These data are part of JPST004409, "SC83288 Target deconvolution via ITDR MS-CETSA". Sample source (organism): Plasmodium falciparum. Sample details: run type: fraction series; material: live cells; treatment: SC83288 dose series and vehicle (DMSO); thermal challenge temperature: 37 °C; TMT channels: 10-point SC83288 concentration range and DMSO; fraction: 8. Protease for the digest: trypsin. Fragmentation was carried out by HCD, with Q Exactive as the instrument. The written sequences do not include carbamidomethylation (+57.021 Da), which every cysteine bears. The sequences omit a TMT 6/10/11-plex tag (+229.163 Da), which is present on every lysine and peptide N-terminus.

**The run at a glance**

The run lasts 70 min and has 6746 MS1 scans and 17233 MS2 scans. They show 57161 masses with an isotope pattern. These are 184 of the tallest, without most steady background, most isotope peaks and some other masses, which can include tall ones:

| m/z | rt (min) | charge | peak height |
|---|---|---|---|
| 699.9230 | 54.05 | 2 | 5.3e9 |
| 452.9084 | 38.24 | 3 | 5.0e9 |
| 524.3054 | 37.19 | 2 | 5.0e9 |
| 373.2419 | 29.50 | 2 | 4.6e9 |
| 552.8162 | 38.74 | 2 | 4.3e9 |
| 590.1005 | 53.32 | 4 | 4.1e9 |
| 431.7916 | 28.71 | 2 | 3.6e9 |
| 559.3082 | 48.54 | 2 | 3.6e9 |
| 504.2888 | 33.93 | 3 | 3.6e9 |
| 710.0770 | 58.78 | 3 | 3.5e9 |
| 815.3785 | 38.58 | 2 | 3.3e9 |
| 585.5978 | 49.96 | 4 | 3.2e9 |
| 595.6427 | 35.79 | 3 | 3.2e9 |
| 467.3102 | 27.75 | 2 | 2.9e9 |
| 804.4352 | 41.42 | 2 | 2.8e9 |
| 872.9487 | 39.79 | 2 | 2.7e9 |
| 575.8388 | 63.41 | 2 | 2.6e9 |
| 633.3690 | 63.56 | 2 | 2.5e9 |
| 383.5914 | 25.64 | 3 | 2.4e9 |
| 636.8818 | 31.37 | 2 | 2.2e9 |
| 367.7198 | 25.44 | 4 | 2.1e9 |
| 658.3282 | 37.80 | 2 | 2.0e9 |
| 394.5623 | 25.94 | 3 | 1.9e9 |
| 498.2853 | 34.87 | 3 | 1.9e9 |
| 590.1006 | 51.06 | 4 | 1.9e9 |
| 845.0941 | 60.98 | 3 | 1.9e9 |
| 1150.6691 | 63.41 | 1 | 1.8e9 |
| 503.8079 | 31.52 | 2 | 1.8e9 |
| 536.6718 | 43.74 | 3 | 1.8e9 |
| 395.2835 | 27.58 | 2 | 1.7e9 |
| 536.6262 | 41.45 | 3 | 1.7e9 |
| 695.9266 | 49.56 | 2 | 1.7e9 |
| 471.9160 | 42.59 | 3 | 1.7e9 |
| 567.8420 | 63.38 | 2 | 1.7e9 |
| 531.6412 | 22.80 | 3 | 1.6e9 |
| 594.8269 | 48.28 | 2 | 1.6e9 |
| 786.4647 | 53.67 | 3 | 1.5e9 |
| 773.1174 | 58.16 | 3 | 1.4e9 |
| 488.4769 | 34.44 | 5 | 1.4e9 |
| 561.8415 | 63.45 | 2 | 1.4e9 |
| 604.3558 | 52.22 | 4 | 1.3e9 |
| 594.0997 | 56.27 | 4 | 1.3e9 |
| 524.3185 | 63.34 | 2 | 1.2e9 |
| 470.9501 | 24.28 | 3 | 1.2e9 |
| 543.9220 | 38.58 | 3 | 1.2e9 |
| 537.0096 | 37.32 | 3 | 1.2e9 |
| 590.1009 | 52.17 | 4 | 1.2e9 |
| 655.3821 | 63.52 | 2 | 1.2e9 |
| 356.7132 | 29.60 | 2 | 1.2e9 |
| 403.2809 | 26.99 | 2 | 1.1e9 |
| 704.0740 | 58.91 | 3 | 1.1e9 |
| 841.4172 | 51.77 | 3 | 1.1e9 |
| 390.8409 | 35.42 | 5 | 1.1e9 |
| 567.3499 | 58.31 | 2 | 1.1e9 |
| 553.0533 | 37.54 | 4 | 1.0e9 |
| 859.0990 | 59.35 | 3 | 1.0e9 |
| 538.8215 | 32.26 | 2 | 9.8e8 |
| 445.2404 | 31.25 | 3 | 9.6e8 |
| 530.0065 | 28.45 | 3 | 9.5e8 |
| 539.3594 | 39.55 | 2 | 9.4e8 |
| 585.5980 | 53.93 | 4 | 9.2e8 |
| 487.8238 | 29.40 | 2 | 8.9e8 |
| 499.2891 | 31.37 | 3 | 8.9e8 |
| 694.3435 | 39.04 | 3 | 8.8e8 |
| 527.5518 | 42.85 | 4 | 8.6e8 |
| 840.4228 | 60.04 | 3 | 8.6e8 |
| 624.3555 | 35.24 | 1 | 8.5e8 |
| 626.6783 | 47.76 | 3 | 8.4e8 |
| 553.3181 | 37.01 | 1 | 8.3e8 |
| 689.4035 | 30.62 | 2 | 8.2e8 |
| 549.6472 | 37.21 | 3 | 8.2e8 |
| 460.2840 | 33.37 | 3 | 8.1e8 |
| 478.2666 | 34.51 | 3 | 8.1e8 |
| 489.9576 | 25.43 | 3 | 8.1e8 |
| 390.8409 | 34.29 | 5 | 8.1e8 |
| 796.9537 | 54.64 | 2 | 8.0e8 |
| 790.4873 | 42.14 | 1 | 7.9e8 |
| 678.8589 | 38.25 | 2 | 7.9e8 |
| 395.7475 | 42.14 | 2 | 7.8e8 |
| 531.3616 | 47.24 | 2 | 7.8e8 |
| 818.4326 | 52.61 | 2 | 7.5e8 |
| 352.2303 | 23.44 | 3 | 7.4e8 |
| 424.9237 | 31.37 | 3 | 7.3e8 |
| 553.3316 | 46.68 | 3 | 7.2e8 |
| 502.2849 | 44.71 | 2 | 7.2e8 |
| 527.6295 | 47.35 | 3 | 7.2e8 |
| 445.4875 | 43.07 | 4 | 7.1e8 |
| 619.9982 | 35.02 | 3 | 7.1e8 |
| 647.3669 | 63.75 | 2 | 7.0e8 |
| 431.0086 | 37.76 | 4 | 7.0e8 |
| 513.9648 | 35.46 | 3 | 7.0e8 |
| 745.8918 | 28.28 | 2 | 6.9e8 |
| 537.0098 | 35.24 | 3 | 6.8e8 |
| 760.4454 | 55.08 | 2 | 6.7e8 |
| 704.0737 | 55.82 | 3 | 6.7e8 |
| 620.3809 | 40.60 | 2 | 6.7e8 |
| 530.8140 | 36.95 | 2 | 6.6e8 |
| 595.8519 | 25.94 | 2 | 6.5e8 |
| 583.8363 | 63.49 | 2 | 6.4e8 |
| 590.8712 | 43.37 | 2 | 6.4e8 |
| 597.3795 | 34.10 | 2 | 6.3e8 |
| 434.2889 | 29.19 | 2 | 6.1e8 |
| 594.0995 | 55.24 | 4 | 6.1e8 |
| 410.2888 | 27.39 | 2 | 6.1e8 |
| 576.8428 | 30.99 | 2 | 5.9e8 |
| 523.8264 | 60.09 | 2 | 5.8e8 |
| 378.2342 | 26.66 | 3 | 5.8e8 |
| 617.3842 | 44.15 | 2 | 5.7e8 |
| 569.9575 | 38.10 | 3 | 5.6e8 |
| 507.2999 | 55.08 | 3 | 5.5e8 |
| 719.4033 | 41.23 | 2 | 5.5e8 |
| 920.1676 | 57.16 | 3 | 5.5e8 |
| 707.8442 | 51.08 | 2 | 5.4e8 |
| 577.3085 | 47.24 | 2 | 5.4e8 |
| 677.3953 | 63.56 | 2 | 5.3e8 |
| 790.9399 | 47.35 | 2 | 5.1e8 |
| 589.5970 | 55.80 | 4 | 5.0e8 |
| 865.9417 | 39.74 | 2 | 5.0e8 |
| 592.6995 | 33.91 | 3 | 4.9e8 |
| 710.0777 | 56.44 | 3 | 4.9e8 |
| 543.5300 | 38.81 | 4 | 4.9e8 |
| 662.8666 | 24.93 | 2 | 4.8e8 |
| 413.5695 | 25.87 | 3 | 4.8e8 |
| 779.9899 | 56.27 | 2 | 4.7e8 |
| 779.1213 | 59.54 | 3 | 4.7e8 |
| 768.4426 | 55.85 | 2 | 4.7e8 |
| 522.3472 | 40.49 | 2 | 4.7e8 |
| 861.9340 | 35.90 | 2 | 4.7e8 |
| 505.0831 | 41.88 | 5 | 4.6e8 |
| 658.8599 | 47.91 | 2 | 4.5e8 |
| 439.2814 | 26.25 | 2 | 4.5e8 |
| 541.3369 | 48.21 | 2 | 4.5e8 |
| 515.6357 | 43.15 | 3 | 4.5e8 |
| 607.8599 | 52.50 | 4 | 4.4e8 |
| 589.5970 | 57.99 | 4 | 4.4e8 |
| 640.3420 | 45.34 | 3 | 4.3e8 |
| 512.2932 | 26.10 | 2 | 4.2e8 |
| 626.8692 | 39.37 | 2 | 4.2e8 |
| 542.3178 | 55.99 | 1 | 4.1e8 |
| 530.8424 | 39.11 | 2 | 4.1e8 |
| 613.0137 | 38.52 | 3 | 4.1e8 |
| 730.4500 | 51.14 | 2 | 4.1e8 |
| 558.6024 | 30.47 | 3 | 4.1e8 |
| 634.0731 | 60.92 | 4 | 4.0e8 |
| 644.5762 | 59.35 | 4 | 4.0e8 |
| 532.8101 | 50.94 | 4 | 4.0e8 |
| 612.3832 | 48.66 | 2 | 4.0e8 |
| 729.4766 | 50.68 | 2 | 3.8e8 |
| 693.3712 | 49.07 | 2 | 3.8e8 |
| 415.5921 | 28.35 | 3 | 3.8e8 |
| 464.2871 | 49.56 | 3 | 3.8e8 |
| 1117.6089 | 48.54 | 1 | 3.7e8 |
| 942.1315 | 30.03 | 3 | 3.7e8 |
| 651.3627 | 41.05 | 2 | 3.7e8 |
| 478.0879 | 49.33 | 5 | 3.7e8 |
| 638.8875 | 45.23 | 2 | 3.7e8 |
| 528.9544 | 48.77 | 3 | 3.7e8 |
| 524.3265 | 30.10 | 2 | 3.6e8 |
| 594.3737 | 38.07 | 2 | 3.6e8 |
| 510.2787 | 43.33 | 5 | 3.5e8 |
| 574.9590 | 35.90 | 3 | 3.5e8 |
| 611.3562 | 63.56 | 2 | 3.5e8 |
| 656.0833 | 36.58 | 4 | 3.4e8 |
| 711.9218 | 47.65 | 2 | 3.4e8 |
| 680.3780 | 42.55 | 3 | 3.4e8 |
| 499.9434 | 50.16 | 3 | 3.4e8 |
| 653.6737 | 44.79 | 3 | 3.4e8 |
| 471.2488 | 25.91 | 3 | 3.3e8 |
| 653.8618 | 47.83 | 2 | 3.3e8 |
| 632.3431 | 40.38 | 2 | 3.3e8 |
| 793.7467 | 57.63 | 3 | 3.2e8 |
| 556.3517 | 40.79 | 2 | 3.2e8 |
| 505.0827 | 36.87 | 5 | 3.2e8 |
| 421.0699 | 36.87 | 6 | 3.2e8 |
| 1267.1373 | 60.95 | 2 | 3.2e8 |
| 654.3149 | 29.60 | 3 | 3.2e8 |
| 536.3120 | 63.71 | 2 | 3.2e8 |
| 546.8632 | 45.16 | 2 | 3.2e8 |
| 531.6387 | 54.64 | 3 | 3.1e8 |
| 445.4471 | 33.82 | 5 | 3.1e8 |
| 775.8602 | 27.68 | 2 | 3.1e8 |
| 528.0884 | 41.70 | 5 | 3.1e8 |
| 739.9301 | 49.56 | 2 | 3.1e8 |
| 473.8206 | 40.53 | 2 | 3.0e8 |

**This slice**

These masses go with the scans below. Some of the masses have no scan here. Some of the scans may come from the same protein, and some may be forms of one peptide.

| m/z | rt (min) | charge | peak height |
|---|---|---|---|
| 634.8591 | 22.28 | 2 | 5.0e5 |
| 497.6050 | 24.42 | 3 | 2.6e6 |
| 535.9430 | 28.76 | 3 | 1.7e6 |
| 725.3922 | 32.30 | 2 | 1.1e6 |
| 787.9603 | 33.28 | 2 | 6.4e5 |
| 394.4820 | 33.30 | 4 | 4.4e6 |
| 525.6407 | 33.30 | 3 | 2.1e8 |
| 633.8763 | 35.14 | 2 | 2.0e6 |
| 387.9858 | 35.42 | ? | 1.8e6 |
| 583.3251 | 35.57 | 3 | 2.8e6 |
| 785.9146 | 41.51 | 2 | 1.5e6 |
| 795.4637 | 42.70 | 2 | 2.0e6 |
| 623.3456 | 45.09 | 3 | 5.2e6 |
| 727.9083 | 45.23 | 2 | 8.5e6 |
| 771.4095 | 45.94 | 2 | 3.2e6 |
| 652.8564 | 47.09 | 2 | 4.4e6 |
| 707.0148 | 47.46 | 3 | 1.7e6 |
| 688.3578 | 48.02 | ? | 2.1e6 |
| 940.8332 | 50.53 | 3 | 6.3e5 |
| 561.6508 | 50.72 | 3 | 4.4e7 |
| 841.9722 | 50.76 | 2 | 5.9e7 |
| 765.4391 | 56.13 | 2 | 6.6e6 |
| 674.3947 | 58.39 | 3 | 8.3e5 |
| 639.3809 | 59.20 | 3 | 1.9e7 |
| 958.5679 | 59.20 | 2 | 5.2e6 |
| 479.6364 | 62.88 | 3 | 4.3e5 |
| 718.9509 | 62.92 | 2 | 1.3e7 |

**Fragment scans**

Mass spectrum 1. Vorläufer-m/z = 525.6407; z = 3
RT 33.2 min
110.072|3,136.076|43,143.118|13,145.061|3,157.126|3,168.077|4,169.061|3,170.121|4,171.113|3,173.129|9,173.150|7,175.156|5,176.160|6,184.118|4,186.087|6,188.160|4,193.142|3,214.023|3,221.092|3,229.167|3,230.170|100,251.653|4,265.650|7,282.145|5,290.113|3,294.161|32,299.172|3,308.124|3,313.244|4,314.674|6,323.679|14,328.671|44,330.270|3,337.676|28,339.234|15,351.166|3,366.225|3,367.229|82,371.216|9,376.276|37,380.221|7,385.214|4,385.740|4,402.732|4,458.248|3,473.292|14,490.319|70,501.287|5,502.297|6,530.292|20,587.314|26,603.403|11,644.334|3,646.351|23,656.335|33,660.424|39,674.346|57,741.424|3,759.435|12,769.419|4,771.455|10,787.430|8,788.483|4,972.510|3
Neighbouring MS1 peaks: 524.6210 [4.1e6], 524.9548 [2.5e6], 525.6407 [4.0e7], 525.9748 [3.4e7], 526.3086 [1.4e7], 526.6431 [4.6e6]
Hits:
1. HYGSLQGLNK [firm, 99%]
Source protein: Phosphoglycerate mutase (PF3D7_1120100, Q8IIG6)
Fragment annotation: [(376.276, "y1"), (490.319, "y2"), (603.403, "y3"), (660.424, "y4"), (788.483, "y5"), (367.229, "b1"), (184.118, "b1(2+)"), (530.292, "b2"), (265.650, "b2(2+)"), (587.314, "b3"), (294.161, "b3(2+)"), (674.346, "b4"), (337.676, "b4(2+)"), (787.430, "b5"), (458.248, "b6(2+)"), (972.510, "b7"), (473.292, "y2-17"), (771.455, "y5-17"), (656.335, "b4-18"), (328.671, "b4-18(2+)"), (769.419, "b5-18"), (385.214, "b5-18(2+)"), (339.234, "a1"), (502.297, "a2"), (646.351, "a4"), (759.435, "a5"), (143.118, "int. GL-28"), (145.061, "int. GS"), (171.113, "int. GL"), (186.087, "int. QG"), (221.092, "int. YG"), (290.113, "int. YGS-18"), (299.172, "int. LQG"), (308.124, "int. YGS"), (110.072, "imm. H"), (136.076, "imm. Y"), (230.170, "whole tag")]

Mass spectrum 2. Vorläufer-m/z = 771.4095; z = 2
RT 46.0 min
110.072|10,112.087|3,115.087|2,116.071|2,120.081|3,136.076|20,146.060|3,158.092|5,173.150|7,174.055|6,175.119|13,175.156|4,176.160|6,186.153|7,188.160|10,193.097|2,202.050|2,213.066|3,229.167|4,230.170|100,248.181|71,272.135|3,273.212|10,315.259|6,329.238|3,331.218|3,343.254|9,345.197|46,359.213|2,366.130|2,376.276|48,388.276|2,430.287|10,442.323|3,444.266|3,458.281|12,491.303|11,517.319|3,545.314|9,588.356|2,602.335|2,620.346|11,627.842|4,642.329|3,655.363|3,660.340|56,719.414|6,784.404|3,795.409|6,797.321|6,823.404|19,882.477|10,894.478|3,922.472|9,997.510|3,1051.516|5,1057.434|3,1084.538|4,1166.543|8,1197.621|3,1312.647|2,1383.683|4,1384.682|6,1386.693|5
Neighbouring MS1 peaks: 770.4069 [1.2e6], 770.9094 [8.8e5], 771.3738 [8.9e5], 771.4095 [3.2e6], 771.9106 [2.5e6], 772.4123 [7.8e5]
Hits:
1. DLSDYVEDK [firm, 99%]
Source protein: Pre-mRNA-splicing factor CWC15, putative (PF3D7_0722500, Q8IBM8)
Fragment annotation: [(376.276, "y1"), (491.303, "y2"), (620.346, "y3"), (719.414, "y4"), (882.477, "y5"), (997.510, "y6"), (1084.538, "y7"), (1197.621, "y8"), (345.197, "b1"), (458.281, "b2"), (545.314, "b3"), (660.340, "b4"), (823.404, "b5"), (922.472, "b6"), (1051.516, "b7"), (1166.543, "b8"), (602.335, "y3-18"), (642.329, "b4-18"), (430.287, "a2"), (517.319, "a3"), (795.409, "a5"), (894.478, "a6"), (366.130, "int. SDY"), (136.076, "imm. Y"), (230.170, "whole tag")]

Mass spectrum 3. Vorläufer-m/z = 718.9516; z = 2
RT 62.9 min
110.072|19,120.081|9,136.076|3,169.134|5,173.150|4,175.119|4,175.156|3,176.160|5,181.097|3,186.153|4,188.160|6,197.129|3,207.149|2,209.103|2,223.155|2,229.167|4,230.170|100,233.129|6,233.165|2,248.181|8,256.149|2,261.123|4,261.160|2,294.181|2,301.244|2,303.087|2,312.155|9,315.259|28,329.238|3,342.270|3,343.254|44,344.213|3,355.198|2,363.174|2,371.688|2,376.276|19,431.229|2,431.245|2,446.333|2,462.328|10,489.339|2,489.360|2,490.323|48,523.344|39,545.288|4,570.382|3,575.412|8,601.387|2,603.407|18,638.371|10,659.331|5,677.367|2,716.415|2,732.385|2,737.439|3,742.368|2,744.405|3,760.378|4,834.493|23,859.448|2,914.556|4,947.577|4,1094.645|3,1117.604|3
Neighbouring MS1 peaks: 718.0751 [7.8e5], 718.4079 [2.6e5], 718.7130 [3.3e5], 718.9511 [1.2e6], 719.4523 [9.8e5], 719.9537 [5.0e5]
Hits:
1. IFLPVDFK [firm, 99%]
Source protein: Phosphoglycerate kinase (PGK, P27362)
Fragment annotation: [(376.276, "y1"), (523.344, "y2"), (638.371, "y3"), (737.439, "y4"), (834.493, "y5"), (947.577, "y6"), (1094.645, "y7"), (343.254, "b1"), (490.323, "b2"), (603.407, "b3"), (914.556, "b6"), (315.259, "a1"), (462.328, "a2"), (575.412, "a3"), (169.134, "int. PV-28"), (197.129, "int. PV"), (233.165, "int. FL-28"), (261.160, "int. FL"), (312.155, "int. PVD"), (120.081, "imm. F"), (230.170, "whole tag")]

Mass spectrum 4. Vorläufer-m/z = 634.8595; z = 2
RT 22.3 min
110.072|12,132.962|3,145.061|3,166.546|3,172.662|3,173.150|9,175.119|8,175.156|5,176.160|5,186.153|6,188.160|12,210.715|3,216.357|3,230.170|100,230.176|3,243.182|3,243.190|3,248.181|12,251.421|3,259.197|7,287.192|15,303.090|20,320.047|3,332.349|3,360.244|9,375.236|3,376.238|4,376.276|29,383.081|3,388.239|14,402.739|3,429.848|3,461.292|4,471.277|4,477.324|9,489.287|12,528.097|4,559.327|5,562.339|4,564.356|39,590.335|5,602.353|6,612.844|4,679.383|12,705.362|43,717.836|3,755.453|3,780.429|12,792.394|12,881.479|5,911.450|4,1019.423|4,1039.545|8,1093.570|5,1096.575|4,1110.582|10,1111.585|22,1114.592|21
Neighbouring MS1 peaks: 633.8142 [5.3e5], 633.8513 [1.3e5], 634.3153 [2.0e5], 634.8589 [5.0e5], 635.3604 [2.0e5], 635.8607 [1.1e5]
Hits:
1. GTTTDSTK [firm, 99%]
Source protein: non-specific serine/threonine protein kinase (PF3D7_0902200, C0H514)
Fragment annotation: [(376.276, "y1"), (477.324, "y2"), (564.356, "y3"), (679.383, "y4"), (780.429, "y5"), (881.479, "y6"), (287.192, "b1"), (388.239, "b2"), (489.287, "b3"), (590.335, "b4"), (705.362, "b5"), (792.394, "b6"), (471.277, "b3-18"), (259.197, "a1"), (360.244, "a2"), (461.292, "a3"), (562.339, "a4"), (230.170, "whole tag")]

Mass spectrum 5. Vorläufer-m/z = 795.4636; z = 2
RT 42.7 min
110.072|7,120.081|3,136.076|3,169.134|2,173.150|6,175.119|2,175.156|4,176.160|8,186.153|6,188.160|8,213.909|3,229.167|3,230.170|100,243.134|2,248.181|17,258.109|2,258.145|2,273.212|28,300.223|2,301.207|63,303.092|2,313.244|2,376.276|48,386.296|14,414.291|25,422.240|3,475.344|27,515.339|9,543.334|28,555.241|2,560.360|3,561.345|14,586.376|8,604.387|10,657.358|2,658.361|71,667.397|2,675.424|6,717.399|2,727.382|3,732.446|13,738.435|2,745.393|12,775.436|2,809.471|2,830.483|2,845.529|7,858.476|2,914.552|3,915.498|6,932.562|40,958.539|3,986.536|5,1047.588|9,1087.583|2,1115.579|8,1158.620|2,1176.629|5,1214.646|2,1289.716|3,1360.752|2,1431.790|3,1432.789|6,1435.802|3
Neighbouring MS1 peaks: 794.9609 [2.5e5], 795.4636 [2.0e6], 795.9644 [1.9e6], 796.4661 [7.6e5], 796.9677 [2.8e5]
Hits:
1. AIEN[Deamidated]SLGAEVK [firm, 99%]
Source protein: Uncharacterized protein (PF3D7_1118000, Q8III8)
Fragment annotation: [(376.276, "y1"), (475.344, "y2"), (604.387, "y3"), (675.424, "y4"), (732.446, "y5"), (845.529, "y6"), (932.562, "y7"), (1047.588, "y8"), (1176.629, "y9"), (1289.716, "y10"), (301.207, "b1"), (414.291, "b2"), (543.334, "b3"), (658.361, "b4"), (745.393, "b5"), (858.476, "b6"), (915.498, "b7"), (986.536, "b8"), (1115.579, "b9"), (1214.646, "b10"), (586.376, "y3-18"), (914.552, "y7-18"), (1158.620, "y9-18"), (727.382, "b5-18"), (273.212, "a1"), (386.296, "a2"), (515.339, "a3"), (717.399, "a5"), (830.483, "a6"), (958.539, "a8"), (1087.583, "a9"), (243.134, "int. IE"), (258.109, "int. GAE"), (258.145, "int. SLG"), (230.170, "whole tag")]

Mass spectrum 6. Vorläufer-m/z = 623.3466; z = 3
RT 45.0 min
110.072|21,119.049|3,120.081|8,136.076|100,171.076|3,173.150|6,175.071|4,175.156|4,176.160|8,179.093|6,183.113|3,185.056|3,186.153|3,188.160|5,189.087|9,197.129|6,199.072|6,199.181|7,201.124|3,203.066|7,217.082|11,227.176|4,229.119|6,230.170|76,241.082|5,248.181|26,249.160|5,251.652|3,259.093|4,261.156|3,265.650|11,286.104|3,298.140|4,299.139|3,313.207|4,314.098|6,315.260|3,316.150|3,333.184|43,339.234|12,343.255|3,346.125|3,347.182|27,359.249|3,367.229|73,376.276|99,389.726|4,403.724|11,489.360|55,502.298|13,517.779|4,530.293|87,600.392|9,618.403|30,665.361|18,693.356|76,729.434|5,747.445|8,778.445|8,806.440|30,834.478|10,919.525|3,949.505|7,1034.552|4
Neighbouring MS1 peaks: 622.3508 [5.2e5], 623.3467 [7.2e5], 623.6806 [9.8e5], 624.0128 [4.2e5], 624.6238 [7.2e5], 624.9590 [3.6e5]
Hits:
1. HYYLLDSEELK [firm, 99%]
Source protein: Phosphoglycerate mutase (PF3D7_1120100, Q8IIG6)
Fragment annotation: [(376.276, "y1"), (489.360, "y2"), (618.403, "y3"), (747.445, "y4"), (834.478, "y5"), (949.505, "y6"), (367.229, "b1"), (530.293, "b2"), (265.650, "b2(2+)"), (693.356, "b3"), (347.182, "b3(2+)"), (806.440, "b4"), (403.724, "b4(2+)"), (919.525, "b5"), (1034.552, "b6"), (517.779, "b6(2+)"), (359.249, "y1-17"), (600.392, "y3-18"), (729.434, "y4-18"), (339.234, "a1"), (502.298, "a2"), (665.361, "a3"), (778.445, "a4"), (175.071, "int. DS-28"), (185.056, "int. DS-18"), (189.087, "int. SE-28"), (199.072, "int. SE-18"), (199.181, "int. LL-28"), (201.124, "int. LD-28"), (203.066, "int. DS"), (217.082, "int. SE"), (227.176, "int. LL"), (229.119, "int. LD"), (241.082, "int. EE-18"), (259.093, "int. EE"), (298.140, "int. LDS-18"), (316.150, "int. LDS"), (346.125, "int. SEE"), (110.072, "imm. H"), (136.076, "imm. Y"), (230.170, "whole tag")]

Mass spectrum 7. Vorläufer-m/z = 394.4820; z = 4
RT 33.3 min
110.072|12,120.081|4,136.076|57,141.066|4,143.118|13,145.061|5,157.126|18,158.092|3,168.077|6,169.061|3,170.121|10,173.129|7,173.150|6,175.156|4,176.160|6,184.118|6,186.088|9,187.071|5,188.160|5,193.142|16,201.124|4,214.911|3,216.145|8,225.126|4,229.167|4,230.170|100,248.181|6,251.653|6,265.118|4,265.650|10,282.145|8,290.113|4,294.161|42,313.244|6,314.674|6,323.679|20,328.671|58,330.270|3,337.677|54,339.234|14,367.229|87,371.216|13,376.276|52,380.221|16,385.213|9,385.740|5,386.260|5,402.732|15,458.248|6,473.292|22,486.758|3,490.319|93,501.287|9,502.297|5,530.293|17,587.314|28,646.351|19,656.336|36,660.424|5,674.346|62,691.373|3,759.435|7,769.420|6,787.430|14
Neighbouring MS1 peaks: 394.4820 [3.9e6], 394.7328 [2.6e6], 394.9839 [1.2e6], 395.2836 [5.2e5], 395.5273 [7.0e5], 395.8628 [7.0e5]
Same neutral mass as scan 1, at another charge and at about the same time. Shared peaks include scan 1's b3(2+), b4, b4(2+), b5, b6(2+), y1, y2 and y4.
Hits:
1. HYGSLQGLNK [firm, 99%]
Source protein: Phosphoglycerate mutase (PF3D7_1120100, Q8IIG6)
Fragment annotation: [(376.276, "y1"), (490.319, "y2"), (660.424, "y4"), (367.229, "b1"), (184.118, "b1(2+)"), (530.293, "b2"), (265.650, "b2(2+)"), (587.314, "b3"), (294.161, "b3(2+)"), (674.346, "b4"), (337.677, "b4(2+)"), (787.430, "b5"), (458.248, "b6(2+)"), (486.758, "b7(2+)"), (473.292, "y2-17"), (656.336, "b4-18"), (328.671, "b4-18(2+)"), (769.420, "b5-18"), (385.213, "b5-18(2+)"), (339.234, "a1"), (502.297, "a2"), (646.351, "a4"), (759.435, "a5"), (145.061, "int. GS"), (158.092, "int. QG-28"), (173.129, "int. SL-28"), (186.088, "int. QG"), (201.124, "int. SL"), (110.072, "imm. H"), (136.076, "imm. Y"), (230.170, "whole tag")]

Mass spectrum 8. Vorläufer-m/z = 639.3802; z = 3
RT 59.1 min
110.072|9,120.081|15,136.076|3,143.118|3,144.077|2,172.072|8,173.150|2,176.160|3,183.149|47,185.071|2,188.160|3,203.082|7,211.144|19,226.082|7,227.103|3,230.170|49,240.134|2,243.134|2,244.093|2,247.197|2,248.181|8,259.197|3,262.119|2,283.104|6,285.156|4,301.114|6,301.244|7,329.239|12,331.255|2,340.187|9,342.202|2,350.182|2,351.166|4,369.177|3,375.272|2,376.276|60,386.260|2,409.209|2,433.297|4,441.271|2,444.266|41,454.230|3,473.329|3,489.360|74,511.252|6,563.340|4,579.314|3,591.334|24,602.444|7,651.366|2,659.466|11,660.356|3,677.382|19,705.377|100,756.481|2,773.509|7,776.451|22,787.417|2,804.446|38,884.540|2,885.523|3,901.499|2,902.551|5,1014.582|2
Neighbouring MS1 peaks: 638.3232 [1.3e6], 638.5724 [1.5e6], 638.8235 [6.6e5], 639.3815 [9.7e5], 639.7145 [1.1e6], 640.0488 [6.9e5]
Hits:
1. VDFNVPIENGIIK [firm, 99%]
Source protein: Phosphoglycerate kinase (PGK, P27362)
Fragment annotation: [(376.276, "y1"), (489.360, "y2"), (602.444, "y3"), (659.466, "y4"), (773.509, "y5"), (902.551, "y6"), (329.239, "b1"), (444.266, "b2"), (591.334, "b3"), (705.377, "b4"), (804.446, "b5"), (901.499, "b6"), (1014.582, "b7"), (756.481, "y5-17"), (884.540, "y6-18"), (885.523, "y6-17"), (787.417, "b5-17"), (301.244, "a1"), (563.340, "a3"), (677.382, "a4"), (776.451, "a5"), (144.077, "int. NG-28"), (172.072, "int. NG"), (183.149, "int. PI-28"), (211.144, "int. PI"), (226.082, "int. EN-18"), (243.134, "int. IE"), (244.093, "int. EN"), (262.119, "int. FN"), (283.104, "int. ENG-18"), (285.156, "int. NGI"), (301.114, "int. ENG"), (340.187, "int. PIE"), (454.230, "int. PIEN"), (511.252, "int. PIENG"), (120.081, "imm. F"), (230.170, "whole tag")]

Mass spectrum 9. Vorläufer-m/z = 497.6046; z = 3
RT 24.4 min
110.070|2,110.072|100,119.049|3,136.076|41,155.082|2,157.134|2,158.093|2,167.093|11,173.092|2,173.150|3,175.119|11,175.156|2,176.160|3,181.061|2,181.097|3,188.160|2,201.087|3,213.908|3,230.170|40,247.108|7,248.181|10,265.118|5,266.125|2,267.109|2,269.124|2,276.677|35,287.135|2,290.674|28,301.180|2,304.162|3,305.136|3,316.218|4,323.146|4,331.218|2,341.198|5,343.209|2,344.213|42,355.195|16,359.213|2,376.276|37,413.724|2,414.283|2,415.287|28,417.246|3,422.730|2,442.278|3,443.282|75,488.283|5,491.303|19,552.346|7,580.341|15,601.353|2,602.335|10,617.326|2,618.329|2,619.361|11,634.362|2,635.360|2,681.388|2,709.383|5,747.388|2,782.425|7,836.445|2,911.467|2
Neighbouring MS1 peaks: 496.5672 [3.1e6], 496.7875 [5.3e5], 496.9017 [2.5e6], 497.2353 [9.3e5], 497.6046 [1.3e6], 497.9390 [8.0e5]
Hits:
1. NVHEYQDK [firm, 99%]
Source protein: DNA polymerase (Q9BHN0)
Fragment annotation: [(376.276, "y1"), (491.303, "y2"), (619.361, "y3"), (782.425, "y4"), (911.467, "y5"), (344.213, "b1"), (443.282, "b2"), (580.341, "b3"), (290.674, "b3(2+)"), (709.383, "b4"), (355.195, "b4(2+)"), (601.353, "y3-18"), (602.335, "y3-17"), (301.180, "y3-18(2+)"), (316.218, "a1"), (415.287, "a2"), (552.346, "a3"), (681.388, "a4"), (267.109, "int. HE"), (110.072, "imm. H"), (136.076, "imm. Y"), (230.170, "whole tag")]

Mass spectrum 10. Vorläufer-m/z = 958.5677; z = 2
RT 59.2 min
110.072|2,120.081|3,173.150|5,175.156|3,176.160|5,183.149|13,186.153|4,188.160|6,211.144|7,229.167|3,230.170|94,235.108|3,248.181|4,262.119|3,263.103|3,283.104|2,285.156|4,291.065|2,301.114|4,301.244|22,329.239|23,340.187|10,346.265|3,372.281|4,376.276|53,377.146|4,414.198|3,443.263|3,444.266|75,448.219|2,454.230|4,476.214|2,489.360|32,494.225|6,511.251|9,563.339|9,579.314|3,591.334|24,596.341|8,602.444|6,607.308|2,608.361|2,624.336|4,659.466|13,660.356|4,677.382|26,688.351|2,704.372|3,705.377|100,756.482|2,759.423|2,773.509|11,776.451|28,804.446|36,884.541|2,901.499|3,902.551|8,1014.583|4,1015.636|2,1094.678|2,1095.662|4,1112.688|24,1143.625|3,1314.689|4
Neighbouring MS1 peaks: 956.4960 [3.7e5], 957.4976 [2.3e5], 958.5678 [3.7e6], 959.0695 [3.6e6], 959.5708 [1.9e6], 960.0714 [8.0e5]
The same neutral mass as scan 8, at another charge and at about the same time. Shared peaks include that scan's b6, b7, y1, y2, y3, y4, y5 and y6.
Hits:
1. VDFNVPIENGIIK [firm, 99%]
Source protein: Phosphoglycerate kinase (PGK, P27362)
Fragment annotation: [(376.276, "y1"), (489.360, "y2"), (602.444, "y3"), (659.466, "y4"), (773.509, "y5"), (902.551, "y6"), (1015.636, "y7"), (1112.688, "y8"), (329.239, "b1"), (444.266, "b2"), (591.334, "b3"), (705.377, "b4"), (804.446, "b5"), (901.499, "b6"), (1014.583, "b7"), (1143.625, "b8"), (1314.689, "b10"), (756.482, "y5-17"), (884.541, "y6-18"), (443.263, "y6-17(2+)"), (1094.678, "y8-18"), (1095.662, "y8-17"), (688.351, "b4-17"), (301.244, "a1"), (563.339, "a3"), (677.382, "a4"), (776.451, "a5"), (183.149, "int. PI-28"), (211.144, "int. PI"), (235.108, "int. DF-28"), (262.119, "int. FN"), (263.103, "int. DF"), (283.104, "int. ENG-18"), (285.156, "int. NGI"), (301.114, "int. ENG"), (340.187, "int. PIE"), (377.146, "int. DFN"), (414.198, "int. IENG"), (454.230, "int. PIEN"), (476.214, "int. DFNV"), (511.251, "int. PIENG"), (624.336, "int. PIENGI"), (120.081, "imm. F"), (230.170, "whole tag")]

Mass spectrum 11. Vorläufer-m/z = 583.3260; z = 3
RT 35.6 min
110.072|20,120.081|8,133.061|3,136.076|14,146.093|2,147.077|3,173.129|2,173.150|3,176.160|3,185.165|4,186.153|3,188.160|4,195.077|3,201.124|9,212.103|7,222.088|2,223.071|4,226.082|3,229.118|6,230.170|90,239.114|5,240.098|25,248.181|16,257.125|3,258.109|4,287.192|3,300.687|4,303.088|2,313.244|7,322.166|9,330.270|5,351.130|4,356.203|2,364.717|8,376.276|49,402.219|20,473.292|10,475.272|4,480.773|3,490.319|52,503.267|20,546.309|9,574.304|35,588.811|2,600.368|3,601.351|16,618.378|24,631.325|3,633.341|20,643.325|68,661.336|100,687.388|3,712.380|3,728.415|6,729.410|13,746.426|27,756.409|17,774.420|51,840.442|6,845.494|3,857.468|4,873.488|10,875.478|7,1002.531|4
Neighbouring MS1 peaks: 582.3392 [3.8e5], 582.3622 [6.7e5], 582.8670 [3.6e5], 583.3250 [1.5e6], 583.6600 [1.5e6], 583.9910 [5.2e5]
Hits:
1. GDTASLVEQQNK [firm, 99%]
Source protein: Phosphoglycerate kinase (PGK, P27362)
Fragment annotation: [(376.276, "y1"), (490.319, "y2"), (618.378, "y3"), (875.478, "y5"), (287.192, "b1"), (402.219, "b2"), (503.267, "b3"), (574.304, "b4"), (661.336, "b5"), (774.420, "b6"), (873.488, "b7"), (1002.531, "b8"), (473.292, "y2-17"), (600.368, "y3-18"), (601.351, "y3-17"), (729.410, "y4-17"), (857.468, "y5-18"), (643.325, "b5-18"), (756.409, "b6-18"), (475.272, "a3"), (546.309, "a4"), (633.341, "a5"), (746.426, "a6"), (845.494, "a7"), (173.129, "int. SL-28"), (201.124, "int. SL"), (229.118, "int. VE"), (240.098, "int. EQ-18"), (257.125, "int. QQ"), (258.109, "int. EQ"), (230.170, "whole tag")]

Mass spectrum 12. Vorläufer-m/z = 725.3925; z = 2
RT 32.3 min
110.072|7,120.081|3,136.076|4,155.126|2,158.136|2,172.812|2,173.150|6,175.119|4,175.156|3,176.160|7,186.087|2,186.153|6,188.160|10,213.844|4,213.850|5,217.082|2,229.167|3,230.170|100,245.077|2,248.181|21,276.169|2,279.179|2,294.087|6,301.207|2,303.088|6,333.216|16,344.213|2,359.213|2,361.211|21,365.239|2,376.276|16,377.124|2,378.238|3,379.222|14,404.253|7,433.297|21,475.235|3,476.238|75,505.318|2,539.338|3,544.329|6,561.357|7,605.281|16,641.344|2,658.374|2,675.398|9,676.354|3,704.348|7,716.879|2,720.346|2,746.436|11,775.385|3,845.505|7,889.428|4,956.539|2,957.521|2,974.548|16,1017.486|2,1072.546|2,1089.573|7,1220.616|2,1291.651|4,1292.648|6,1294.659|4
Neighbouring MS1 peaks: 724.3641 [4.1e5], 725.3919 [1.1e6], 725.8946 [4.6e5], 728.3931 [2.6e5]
Hits:
1. MDEVANQGK [firm, 99%]
Source protein: Phosphoglycerate mutase (PF3D7_1120100, Q8IIG6)
Fragment annotation: [(376.276, "y1"), (433.297, "y2"), (561.357, "y3"), (675.398, "y4"), (746.436, "y5"), (845.505, "y6"), (974.548, "y7"), (1089.573, "y8"), (361.211, "b1"), (476.238, "b2"), (605.281, "b3"), (704.348, "b4"), (775.385, "b5"), (889.428, "b6"), (1017.486, "b7"), (544.329, "y3-17"), (658.374, "y4-17"), (956.539, "y7-18"), (957.521, "y7-17"), (1072.546, "y8-17"), (333.216, "a1"), (676.354, "a4"), (716.879, "parent-17(2+)"), (186.087, "int. AN"), (217.082, "int. DE-28"), (245.077, "int. DE"), (230.170, "whole tag")]

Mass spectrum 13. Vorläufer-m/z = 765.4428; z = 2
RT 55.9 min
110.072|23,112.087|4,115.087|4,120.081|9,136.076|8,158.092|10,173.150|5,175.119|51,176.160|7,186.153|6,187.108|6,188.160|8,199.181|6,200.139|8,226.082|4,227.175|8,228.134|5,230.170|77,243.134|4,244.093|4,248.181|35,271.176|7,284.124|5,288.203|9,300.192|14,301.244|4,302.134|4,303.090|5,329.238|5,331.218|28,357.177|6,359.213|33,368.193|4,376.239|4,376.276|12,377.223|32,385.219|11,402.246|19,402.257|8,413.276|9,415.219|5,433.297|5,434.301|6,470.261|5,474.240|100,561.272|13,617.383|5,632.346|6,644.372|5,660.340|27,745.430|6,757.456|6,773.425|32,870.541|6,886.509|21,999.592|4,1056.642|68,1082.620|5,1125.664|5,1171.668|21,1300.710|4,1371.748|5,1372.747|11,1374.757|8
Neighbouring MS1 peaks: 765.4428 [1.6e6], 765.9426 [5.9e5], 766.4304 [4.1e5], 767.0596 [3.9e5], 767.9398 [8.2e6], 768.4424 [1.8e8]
Hits:
1. EN[Deamidated]SVILLENLR [firm, 99%]
Source protein: Phosphoglycerate kinase (PGK, P27362)
Fragment annotation: [(175.119, "y1"), (288.203, "y2"), (402.246, "y3"), (644.372, "y5"), (757.456, "y6"), (870.541, "y7"), (1056.642, "y9"), (1171.668, "y10"), (359.213, "b1"), (474.240, "b2"), (561.272, "b3"), (660.340, "b4"), (773.425, "b5"), (886.509, "b6"), (999.592, "b7"), (158.092, "y1-17"), (271.176, "y2-17"), (385.219, "y3-17"), (331.218, "a1"), (632.346, "a4"), (745.430, "a5"), (187.108, "int. SV"), (199.181, "int. IL-28"), (200.139, "int. NL-28"), (226.082, "int. EN-18"), (227.175, "int. IL"), (228.134, "int. NL"), (243.134, "int. LE"), (244.093, "int. EN"), (284.124, "int. N[Deamidated]SV-18"), (300.192, "int. SVI"), (302.134, "int. N[Deamidated]SV"), (357.177, "int. LEN"), (413.276, "int. SVIL"), (415.219, "int. N[Deamidated]SVI"), (470.261, "int. LLEN"), (112.087, "imm. R-17"), (230.170, "whole tag")]

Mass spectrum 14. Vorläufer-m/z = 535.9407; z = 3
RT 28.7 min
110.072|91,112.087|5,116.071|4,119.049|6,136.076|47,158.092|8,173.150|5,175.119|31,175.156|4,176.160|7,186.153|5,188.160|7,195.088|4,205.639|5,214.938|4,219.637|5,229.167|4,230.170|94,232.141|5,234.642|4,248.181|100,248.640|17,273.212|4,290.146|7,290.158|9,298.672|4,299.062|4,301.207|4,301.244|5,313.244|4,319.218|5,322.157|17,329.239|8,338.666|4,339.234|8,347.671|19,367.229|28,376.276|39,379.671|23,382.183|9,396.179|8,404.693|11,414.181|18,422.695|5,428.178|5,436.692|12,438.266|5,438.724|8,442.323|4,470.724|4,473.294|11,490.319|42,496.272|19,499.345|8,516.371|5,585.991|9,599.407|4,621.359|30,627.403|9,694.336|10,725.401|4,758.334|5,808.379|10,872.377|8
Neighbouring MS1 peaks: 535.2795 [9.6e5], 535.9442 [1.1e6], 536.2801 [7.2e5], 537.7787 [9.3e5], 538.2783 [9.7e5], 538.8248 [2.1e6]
Hits:
1. HEM[Oxidation]DNIMNK [firm, 99%]
Source protein: Plasmodium RESA N-terminal domain-containing protein (PF3D7_0532300, Q8I3F1)
Fragment annotation: [(376.276, "y1"), (490.319, "y2"), (621.359, "y3"), (367.229, "b1"), (496.272, "b2"), (248.640, "b2(2+)"), (322.157, "b3(2+)"), (758.334, "b4"), (379.671, "b4(2+)"), (872.377, "b5"), (436.692, "b5(2+)"), (473.294, "y2-17"), (694.336, "b4-64"), (808.379, "b5-64"), (428.178, "b5-17(2+)"), (339.234, "a1"), (110.072, "imm. H"), (230.170, "whole tag")]

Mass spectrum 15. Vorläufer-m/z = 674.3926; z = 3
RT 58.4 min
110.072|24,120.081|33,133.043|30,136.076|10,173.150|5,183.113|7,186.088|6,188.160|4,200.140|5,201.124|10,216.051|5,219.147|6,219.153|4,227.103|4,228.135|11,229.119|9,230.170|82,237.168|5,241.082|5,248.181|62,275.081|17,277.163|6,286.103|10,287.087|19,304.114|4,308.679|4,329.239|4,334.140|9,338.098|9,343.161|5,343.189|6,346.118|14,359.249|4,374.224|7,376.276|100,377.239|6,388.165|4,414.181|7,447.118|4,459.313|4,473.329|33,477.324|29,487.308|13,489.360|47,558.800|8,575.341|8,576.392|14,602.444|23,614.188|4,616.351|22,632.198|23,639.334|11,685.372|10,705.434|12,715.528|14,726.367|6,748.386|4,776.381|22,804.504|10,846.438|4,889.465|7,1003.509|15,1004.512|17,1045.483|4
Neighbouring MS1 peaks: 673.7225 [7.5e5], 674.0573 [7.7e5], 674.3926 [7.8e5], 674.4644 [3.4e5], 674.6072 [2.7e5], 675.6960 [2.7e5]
Hits:
1. GSIECLNLVVEVTK picked at isotope +2 [firm, 99%]
Source protein: Phosphoglycerate kinase (PGK, P27362)
Fragment annotation: [(376.276, "y1"), (477.324, "y2"), (576.392, "y3"), (705.434, "y4"), (804.504, "y5"), (374.224, "b2"), (487.308, "b3"), (616.351, "b4"), (776.381, "b5"), (889.465, "b6"), (1003.509, "b7"), (359.249, "y1-17"), (459.313, "a3"), (748.386, "a5"), (388.165, "int. CLN"), (133.043, "imm. C(cam)"), (230.170, "whole tag"), (1004.512, "b7 isotope")]

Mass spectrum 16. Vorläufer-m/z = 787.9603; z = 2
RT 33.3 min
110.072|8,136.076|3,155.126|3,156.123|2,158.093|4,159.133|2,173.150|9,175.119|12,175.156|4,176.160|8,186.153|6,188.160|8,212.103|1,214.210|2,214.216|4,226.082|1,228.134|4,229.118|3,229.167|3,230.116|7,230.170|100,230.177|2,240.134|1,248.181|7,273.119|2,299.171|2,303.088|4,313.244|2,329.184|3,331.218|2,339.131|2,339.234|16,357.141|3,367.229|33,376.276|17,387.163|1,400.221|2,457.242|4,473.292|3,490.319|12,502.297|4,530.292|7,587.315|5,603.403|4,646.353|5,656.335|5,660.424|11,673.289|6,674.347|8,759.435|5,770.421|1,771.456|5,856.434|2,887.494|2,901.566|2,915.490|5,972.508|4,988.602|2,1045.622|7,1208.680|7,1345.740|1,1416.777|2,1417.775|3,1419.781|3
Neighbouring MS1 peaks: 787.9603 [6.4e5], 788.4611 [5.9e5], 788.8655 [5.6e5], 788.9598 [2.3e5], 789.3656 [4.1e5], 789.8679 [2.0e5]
Same neutral mass as scan 1, at another charge and at about the same time. The peaks in common include scan 1's b2, b3, b4, b7, y1, y2, y3 and y4.
Hits:
1. HYGSLQGLNK [firm, 99%]
Source protein: Phosphoglycerate mutase (PF3D7_1120100, Q8IIG6)
Fragment annotation: [(376.276, "y1"), (490.319, "y2"), (603.403, "y3"), (660.424, "y4"), (901.566, "y6"), (988.602, "y7"), (1045.622, "y8"), (1208.680, "y9"), (367.229, "b1"), (530.292, "b2"), (587.315, "b3"), (674.347, "b4"), (915.490, "b6"), (972.508, "b7"), (473.292, "y2-17"), (771.456, "y5-17"), (656.335, "b4-18"), (339.234, "a1"), (502.297, "a2"), (646.353, "a4"), (887.494, "a6"), (299.171, "int. LQG"), (329.184, "int. SLQ"), (110.072, "imm. H"), (136.076, "imm. Y"), (230.170, "whole tag")]

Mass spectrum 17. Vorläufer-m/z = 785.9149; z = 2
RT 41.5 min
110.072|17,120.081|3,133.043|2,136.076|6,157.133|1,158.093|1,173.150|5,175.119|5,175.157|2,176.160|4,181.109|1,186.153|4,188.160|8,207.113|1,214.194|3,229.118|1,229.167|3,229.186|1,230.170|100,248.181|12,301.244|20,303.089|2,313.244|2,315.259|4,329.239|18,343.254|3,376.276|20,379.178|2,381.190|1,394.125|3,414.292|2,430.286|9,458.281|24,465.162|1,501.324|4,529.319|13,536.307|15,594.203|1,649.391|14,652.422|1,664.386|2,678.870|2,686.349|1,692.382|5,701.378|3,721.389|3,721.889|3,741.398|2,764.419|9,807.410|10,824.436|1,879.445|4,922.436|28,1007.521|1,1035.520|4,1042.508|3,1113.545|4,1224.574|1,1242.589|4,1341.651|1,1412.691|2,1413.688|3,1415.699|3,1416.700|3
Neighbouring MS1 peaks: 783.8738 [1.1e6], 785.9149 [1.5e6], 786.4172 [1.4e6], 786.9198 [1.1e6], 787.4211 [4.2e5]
Hits:
1. VEAYDDICK [firm, 99%]
Source protein: DNA polymerase (Q9BHN0)
Fragment annotation: [(376.276, "y1"), (536.307, "y2"), (649.391, "y3"), (764.419, "y4"), (879.445, "y5"), (1042.508, "y6"), (1113.545, "y7"), (1242.589, "y8"), (329.239, "b1"), (458.281, "b2"), (529.319, "b3"), (692.382, "b4"), (807.410, "b5"), (922.436, "b6"), (1035.520, "b7"), (1224.574, "y8-18"), (301.244, "a1"), (430.286, "a2"), (501.324, "a3"), (664.386, "a4"), (1007.521, "a7"), (229.118, "int. DI"), (394.125, "int. YDD"), (465.162, "int. AYDD"), (133.043, "imm. C(cam)"), (136.076, "imm. Y"), (230.170, "whole tag")]

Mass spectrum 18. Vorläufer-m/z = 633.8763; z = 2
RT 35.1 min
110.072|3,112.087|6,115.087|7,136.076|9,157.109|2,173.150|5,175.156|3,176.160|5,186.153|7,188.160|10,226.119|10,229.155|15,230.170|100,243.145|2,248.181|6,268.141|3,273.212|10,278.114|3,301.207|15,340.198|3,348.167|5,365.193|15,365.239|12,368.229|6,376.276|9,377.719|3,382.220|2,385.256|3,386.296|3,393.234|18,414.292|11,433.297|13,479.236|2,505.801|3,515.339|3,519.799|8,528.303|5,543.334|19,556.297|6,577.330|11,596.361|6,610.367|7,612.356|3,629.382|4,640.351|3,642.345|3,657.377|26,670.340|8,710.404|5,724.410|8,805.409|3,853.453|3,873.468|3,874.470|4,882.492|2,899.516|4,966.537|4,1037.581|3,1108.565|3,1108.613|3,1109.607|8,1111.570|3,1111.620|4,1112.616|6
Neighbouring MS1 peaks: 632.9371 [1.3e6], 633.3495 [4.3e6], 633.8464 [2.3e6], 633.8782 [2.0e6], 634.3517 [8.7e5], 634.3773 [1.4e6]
Hits:
1. ALENPQRPL [good, 90%]
Source protein: Phosphoglycerate kinase (PGK, P27362)
Fragment annotation: [(229.155, "y2"), (385.256, "y3"), (610.367, "y5"), (724.410, "y6"), (853.453, "y7"), (966.537, "y8"), (301.207, "b1"), (414.292, "b2"), (543.334, "b3"), (657.377, "b4"), (882.492, "b6"), (519.799, "b7(2+)"), (368.229, "y3-17"), (640.351, "b4-17"), (273.212, "a1"), (386.296, "a2"), (515.339, "a3"), (629.382, "a4"), (382.220, "int. PQR"), (112.087, "imm. R-17"), (230.170, "whole tag")]

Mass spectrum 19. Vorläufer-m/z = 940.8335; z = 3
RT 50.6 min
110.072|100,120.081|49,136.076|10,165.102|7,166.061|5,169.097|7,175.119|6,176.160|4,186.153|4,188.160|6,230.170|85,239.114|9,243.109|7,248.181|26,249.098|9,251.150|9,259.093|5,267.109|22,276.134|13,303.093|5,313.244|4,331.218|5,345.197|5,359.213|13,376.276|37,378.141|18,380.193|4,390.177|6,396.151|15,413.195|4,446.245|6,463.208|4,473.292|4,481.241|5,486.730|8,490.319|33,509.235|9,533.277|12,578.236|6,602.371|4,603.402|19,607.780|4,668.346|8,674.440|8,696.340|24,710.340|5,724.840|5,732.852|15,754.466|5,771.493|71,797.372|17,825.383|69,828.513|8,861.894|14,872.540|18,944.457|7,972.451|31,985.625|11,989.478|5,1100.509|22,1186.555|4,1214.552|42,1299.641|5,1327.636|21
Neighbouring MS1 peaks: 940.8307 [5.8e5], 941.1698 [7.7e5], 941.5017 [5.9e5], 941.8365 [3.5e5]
Hits:
1. ESSYEFQNIHEEILTPALNK [firm, 99%]
Source protein: Proteasome subunit alpha type-3, putative (PF3D7_0317000, O77396)
Fragment annotation: [(376.276, "y1"), (490.319, "y2"), (603.402, "y3"), (674.440, "y4"), (771.493, "y5"), (872.540, "y6"), (985.625, "y7"), (359.213, "b1"), (446.245, "b2"), (533.277, "b3"), (696.340, "b4"), (825.383, "b5"), (972.451, "b6"), (1100.509, "b7"), (1214.552, "b8"), (1327.636, "b9"), (732.852, "b10(2+)"), (797.372, "b11(2+)"), (861.894, "b12(2+)"), (473.292, "y2-17"), (754.466, "y5-17"), (331.218, "a1"), (668.346, "a4"), (944.457, "a6"), (1186.555, "a8"), (1299.641, "a9"), (169.097, "int. PA"), (239.114, "int. HE-28"), (243.109, "int. QN"), (249.098, "int. HE-18"), (251.150, "int. IH"), (259.093, "int. EE"), (267.109, "int. HE"), (276.134, "int. FQ"), (378.141, "int. HEE-18"), (380.193, "int. IHE"), (390.177, "int. FQN"), (396.151, "int. HEE"), (509.235, "int. IHEE"), (110.072, "imm. H"), (120.081, "imm. F"), (136.076, "imm. Y"), (230.170, "whole tag")]

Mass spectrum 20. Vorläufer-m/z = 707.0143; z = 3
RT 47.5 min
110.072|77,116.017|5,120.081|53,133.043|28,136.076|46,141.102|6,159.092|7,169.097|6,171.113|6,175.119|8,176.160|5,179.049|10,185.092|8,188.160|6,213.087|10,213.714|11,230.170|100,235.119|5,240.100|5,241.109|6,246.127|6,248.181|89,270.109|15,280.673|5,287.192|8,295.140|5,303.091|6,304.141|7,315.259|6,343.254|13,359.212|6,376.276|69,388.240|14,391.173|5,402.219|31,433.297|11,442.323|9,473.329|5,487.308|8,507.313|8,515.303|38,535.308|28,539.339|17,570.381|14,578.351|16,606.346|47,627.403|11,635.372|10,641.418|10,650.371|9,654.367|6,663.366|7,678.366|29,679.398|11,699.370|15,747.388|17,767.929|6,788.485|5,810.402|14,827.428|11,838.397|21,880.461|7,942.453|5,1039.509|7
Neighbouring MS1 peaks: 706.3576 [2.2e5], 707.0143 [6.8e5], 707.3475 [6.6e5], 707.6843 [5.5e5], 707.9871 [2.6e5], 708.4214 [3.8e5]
Hits:
1. GDIYCIEPN[Deamidated]GACYK [good, 90%]
Source protein: Proteasome subunit alpha type-3, putative (PF3D7_0317000, O77396)
Fragment annotation: [(376.276, "y1"), (539.339, "y2"), (699.370, "y3"), (827.428, "y5"), (942.453, "y6"), (1039.509, "y7"), (287.192, "b1"), (402.219, "b2"), (515.303, "b3"), (678.366, "b4"), (838.397, "b5"), (810.402, "y5-17"), (487.308, "a3"), (650.371, "a4"), (270.109, "int. PN[Deamidated]G"), (133.043, "imm. C(cam)"), (136.076, "imm. Y"), (230.170, "whole tag")]

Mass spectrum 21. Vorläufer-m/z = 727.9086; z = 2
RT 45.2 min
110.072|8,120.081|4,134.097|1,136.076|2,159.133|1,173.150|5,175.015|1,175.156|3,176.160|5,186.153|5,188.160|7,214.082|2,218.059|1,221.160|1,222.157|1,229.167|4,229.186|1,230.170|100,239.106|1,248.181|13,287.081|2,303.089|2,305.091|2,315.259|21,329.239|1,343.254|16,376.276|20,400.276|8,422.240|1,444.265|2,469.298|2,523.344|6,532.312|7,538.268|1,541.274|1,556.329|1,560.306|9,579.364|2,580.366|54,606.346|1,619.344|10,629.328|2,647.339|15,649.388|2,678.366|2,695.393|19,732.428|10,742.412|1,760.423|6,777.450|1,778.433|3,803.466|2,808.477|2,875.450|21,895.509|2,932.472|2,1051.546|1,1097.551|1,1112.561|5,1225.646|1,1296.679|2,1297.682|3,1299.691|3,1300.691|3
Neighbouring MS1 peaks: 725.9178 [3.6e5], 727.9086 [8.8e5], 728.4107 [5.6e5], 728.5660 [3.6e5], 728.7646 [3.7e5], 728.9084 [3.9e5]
Hits:
1. IGCSIN[Deamidated]GFK [firm, 99%]
Source protein: cGMP-dependent protein kinase (PKG, Q8I719)
Fragment annotation: [(376.276, "y1"), (523.344, "y2"), (580.366, "y3"), (695.393, "y4"), (808.477, "y5"), (895.509, "y6"), (1112.561, "y8"), (343.254, "b1"), (400.276, "b2"), (560.306, "b3"), (647.339, "b4"), (760.423, "b5"), (875.450, "b6"), (932.472, "b7"), (678.366, "y4-17"), (629.328, "b4-18"), (742.412, "b5-18"), (315.259, "a1"), (532.312, "a3"), (619.344, "a4"), (732.428, "a5"), (218.059, "int. GC"), (287.081, "int. GCS-18"), (305.091, "int. GCS"), (120.081, "imm. F"), (230.170, "whole tag")]

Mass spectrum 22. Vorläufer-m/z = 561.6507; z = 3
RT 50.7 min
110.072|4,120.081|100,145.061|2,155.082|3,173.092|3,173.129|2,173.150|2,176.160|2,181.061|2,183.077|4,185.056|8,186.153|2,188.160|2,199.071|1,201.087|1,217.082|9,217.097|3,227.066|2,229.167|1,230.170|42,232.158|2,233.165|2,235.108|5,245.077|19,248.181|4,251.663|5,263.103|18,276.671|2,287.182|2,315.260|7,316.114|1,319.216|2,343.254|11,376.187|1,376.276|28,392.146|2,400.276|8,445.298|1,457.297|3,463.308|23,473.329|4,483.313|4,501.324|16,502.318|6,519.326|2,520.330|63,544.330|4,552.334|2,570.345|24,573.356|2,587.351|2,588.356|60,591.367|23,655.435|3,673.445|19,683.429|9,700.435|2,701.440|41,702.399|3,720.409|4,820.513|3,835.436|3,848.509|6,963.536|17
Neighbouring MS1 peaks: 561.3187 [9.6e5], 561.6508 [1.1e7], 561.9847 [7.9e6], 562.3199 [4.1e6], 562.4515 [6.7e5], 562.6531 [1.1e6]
Hits:
1. IGTSLFDEAGSK [firm, 99%]
Source protein: Phosphoglycerate kinase (PGK, P27362)
Fragment annotation: [(376.276, "y1"), (463.308, "y2"), (232.158, "y2(2+)"), (520.330, "y3"), (591.367, "y4"), (720.409, "y5"), (835.436, "y6"), (343.254, "b1"), (400.276, "b2"), (501.324, "b3"), (588.356, "b4"), (701.440, "b5"), (848.509, "b6"), (963.536, "b7"), (445.298, "y2-18"), (502.318, "y3-18"), (251.663, "y3-18(2+)"), (573.356, "y4-18"), (287.182, "y4-18(2+)"), (702.399, "y5-18"), (483.313, "b3-18"), (570.345, "b4-18"), (683.429, "b5-18"), (315.260, "a1"), (473.329, "a3"), (673.445, "a5"), (820.513, "a6"), (145.061, "int. GS"), (173.092, "int. EA-28"), (183.077, "int. EA-18"), (201.087, "int. EA"), (217.082, "int. DE-28"), (227.066, "int. DE-18"), (235.108, "int. FD-28"), (245.077, "int. DE"), (263.103, "int. FD"), (316.114, "int. DEA"), (376.187, "int. LFD"), (392.146, "int. FDE"), (120.081, "imm. F"), (230.170, "whole tag")]

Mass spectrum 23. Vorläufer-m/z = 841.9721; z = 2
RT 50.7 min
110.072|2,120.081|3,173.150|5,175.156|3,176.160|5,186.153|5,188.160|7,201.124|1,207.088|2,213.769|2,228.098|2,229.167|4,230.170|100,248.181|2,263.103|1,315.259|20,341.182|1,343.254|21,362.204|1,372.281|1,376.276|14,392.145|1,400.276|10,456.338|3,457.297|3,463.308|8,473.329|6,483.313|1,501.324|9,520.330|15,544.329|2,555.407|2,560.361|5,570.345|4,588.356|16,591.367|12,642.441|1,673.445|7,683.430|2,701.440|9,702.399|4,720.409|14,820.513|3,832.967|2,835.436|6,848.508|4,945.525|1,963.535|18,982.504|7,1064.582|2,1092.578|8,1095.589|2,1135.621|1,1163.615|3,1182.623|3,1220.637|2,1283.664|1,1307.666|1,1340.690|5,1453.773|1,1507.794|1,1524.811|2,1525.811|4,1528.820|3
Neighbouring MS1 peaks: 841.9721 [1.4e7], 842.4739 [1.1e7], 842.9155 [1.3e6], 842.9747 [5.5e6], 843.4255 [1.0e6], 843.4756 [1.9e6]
Same neutral mass as scan 22, in a different charge state and at about the same time. The peaks in common include that scan's b6, b7, y1, y2, y3, y4, y5 and y6.
Hits:
1. IGTSLFDEAGSK [firm, 99%]
Source protein: Phosphoglycerate kinase (PGK, P27362)
Fragment annotation: [(376.276, "y1"), (463.308, "y2"), (520.330, "y3"), (591.367, "y4"), (720.409, "y5"), (835.436, "y6"), (982.504, "y7"), (1095.589, "y8"), (1182.623, "y9"), (1283.664, "y10"), (1340.690, "y11"), (343.254, "b1"), (400.276, "b2"), (501.324, "b3"), (588.356, "b4"), (701.440, "b5"), (848.508, "b6"), (963.535, "b7"), (1092.578, "b8"), (1163.615, "b9"), (1220.637, "b10"), (1307.666, "b11"), (702.399, "y5-18"), (483.313, "b3-18"), (570.345, "b4-18"), (683.430, "b5-18"), (945.525, "b7-18"), (315.259, "a1"), (372.281, "a2"), (473.329, "a3"), (560.361, "a4"), (673.445, "a5"), (820.513, "a6"), (1064.582, "a8"), (1135.621, "a9"), (832.967, "parent-18(2+)"), (201.124, "int. SL"), (263.103, "int. FD"), (392.145, "int. FDE"), (120.081, "imm. F"), (230.170, "whole tag")]

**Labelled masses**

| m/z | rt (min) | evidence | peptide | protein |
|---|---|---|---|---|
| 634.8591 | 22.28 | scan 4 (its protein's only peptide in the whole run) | GTTTDSTK | non-specific serine/threonine protein kinase (C0H514) (rests on one peptide) |
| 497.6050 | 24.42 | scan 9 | NVHEYQDK | DNA polymerase (Q9BHN0) |
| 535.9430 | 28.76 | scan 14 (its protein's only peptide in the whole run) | HEM[Oxidation]DNIMNK | Plasmodium RESA N-terminal domain-containing protein (Q8I3F1) (rests on one peptide) |
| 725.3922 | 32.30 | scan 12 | MDEVANQGK | Phosphoglycerate mutase (Q8IIG6) |
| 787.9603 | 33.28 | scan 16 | HYGSLQGLNK | Phosphoglycerate mutase (Q8IIG6) |
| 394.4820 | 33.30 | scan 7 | HYGSLQGLNK | Phosphoglycerate mutase (Q8IIG6) |
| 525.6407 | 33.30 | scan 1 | HYGSLQGLNK | Phosphoglycerate mutase (Q8IIG6) |
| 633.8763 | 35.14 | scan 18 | ALENPQRPL | PGK |
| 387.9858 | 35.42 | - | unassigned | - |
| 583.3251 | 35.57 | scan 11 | GDTASLVEQQNK | PGK |
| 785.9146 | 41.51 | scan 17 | VEAYDDICK | DNA polymerase (Q9BHN0) |
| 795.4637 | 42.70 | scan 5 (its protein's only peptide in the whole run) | AIEN[Deamidated]SLGAEVK | Uncharacterized protein (Q8III8) (rests on one peptide) |
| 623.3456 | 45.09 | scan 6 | HYYLLDSEELK | Phosphoglycerate mutase (Q8IIG6) |
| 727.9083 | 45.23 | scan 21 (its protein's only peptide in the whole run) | IGCSIN[Deamidated]GFK | PKG (rests on one peptide) |
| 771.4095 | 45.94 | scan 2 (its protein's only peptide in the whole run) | DLSDYVEDK | Pre-mRNA-splicing factor CWC15, putative (Q8IBM8) (rests on one peptide) |
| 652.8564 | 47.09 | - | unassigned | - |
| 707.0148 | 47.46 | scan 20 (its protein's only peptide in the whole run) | GDIYCIEPN[Deamidated]GACYK | Proteasome subunit alpha type-3, putative (O77396) (rests on one peptide) |
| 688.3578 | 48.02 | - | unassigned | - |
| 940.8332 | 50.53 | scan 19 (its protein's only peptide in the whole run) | ESSYEFQNIHEEILTPALNK | Proteasome subunit alpha type-3, putative (O77396) (rests on one peptide) |
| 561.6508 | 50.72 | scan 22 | IGTSLFDEAGSK | PGK |
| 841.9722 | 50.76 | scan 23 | IGTSLFDEAGSK | PGK |
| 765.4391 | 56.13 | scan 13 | EN[Deamidated]SVILLENLR | PGK |
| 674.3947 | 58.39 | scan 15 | GSIECLNLVVEVTK picked at isotope +2 | PGK |
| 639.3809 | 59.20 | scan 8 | VDFNVPIENGIIK | PGK |
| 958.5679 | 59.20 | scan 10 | VDFNVPIENGIIK | PGK |
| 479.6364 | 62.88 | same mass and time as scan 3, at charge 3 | IFLPVDFK | PGK |
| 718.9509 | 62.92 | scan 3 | IFLPVDFK | PGK |

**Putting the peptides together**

- Scans 1, 6, 7, 12 and 16: 3 peptides of Phosphoglycerate mutase (PF3D7_1120100, Q8IIG6). These scans cover residues 91-100, 227-237 and 240-248 of its 250 residues.
- Scans 3, 8, 10, 11, 13, 15, 18, 22 and 23: 7 peptides of Phosphoglycerate kinase (PGK, P27362). These scans cover residues 23-35, 112-122, 199-207, 252-263, 279-286, 350-363 and 373-384 of its 416 residues.
- Scans 9 and 17: 2 peptides of DNA polymerase (Q9BHN0). These scans cover residues 1396-1403 and 1767-1775 of its 1855 residues.
- Scans 19 and 20: 2 peptides of Proteasome subunit alpha type-3, putative (PF3D7_0317000, O77396). These scans cover residues 149-162 and 224-243 of its 252 residues.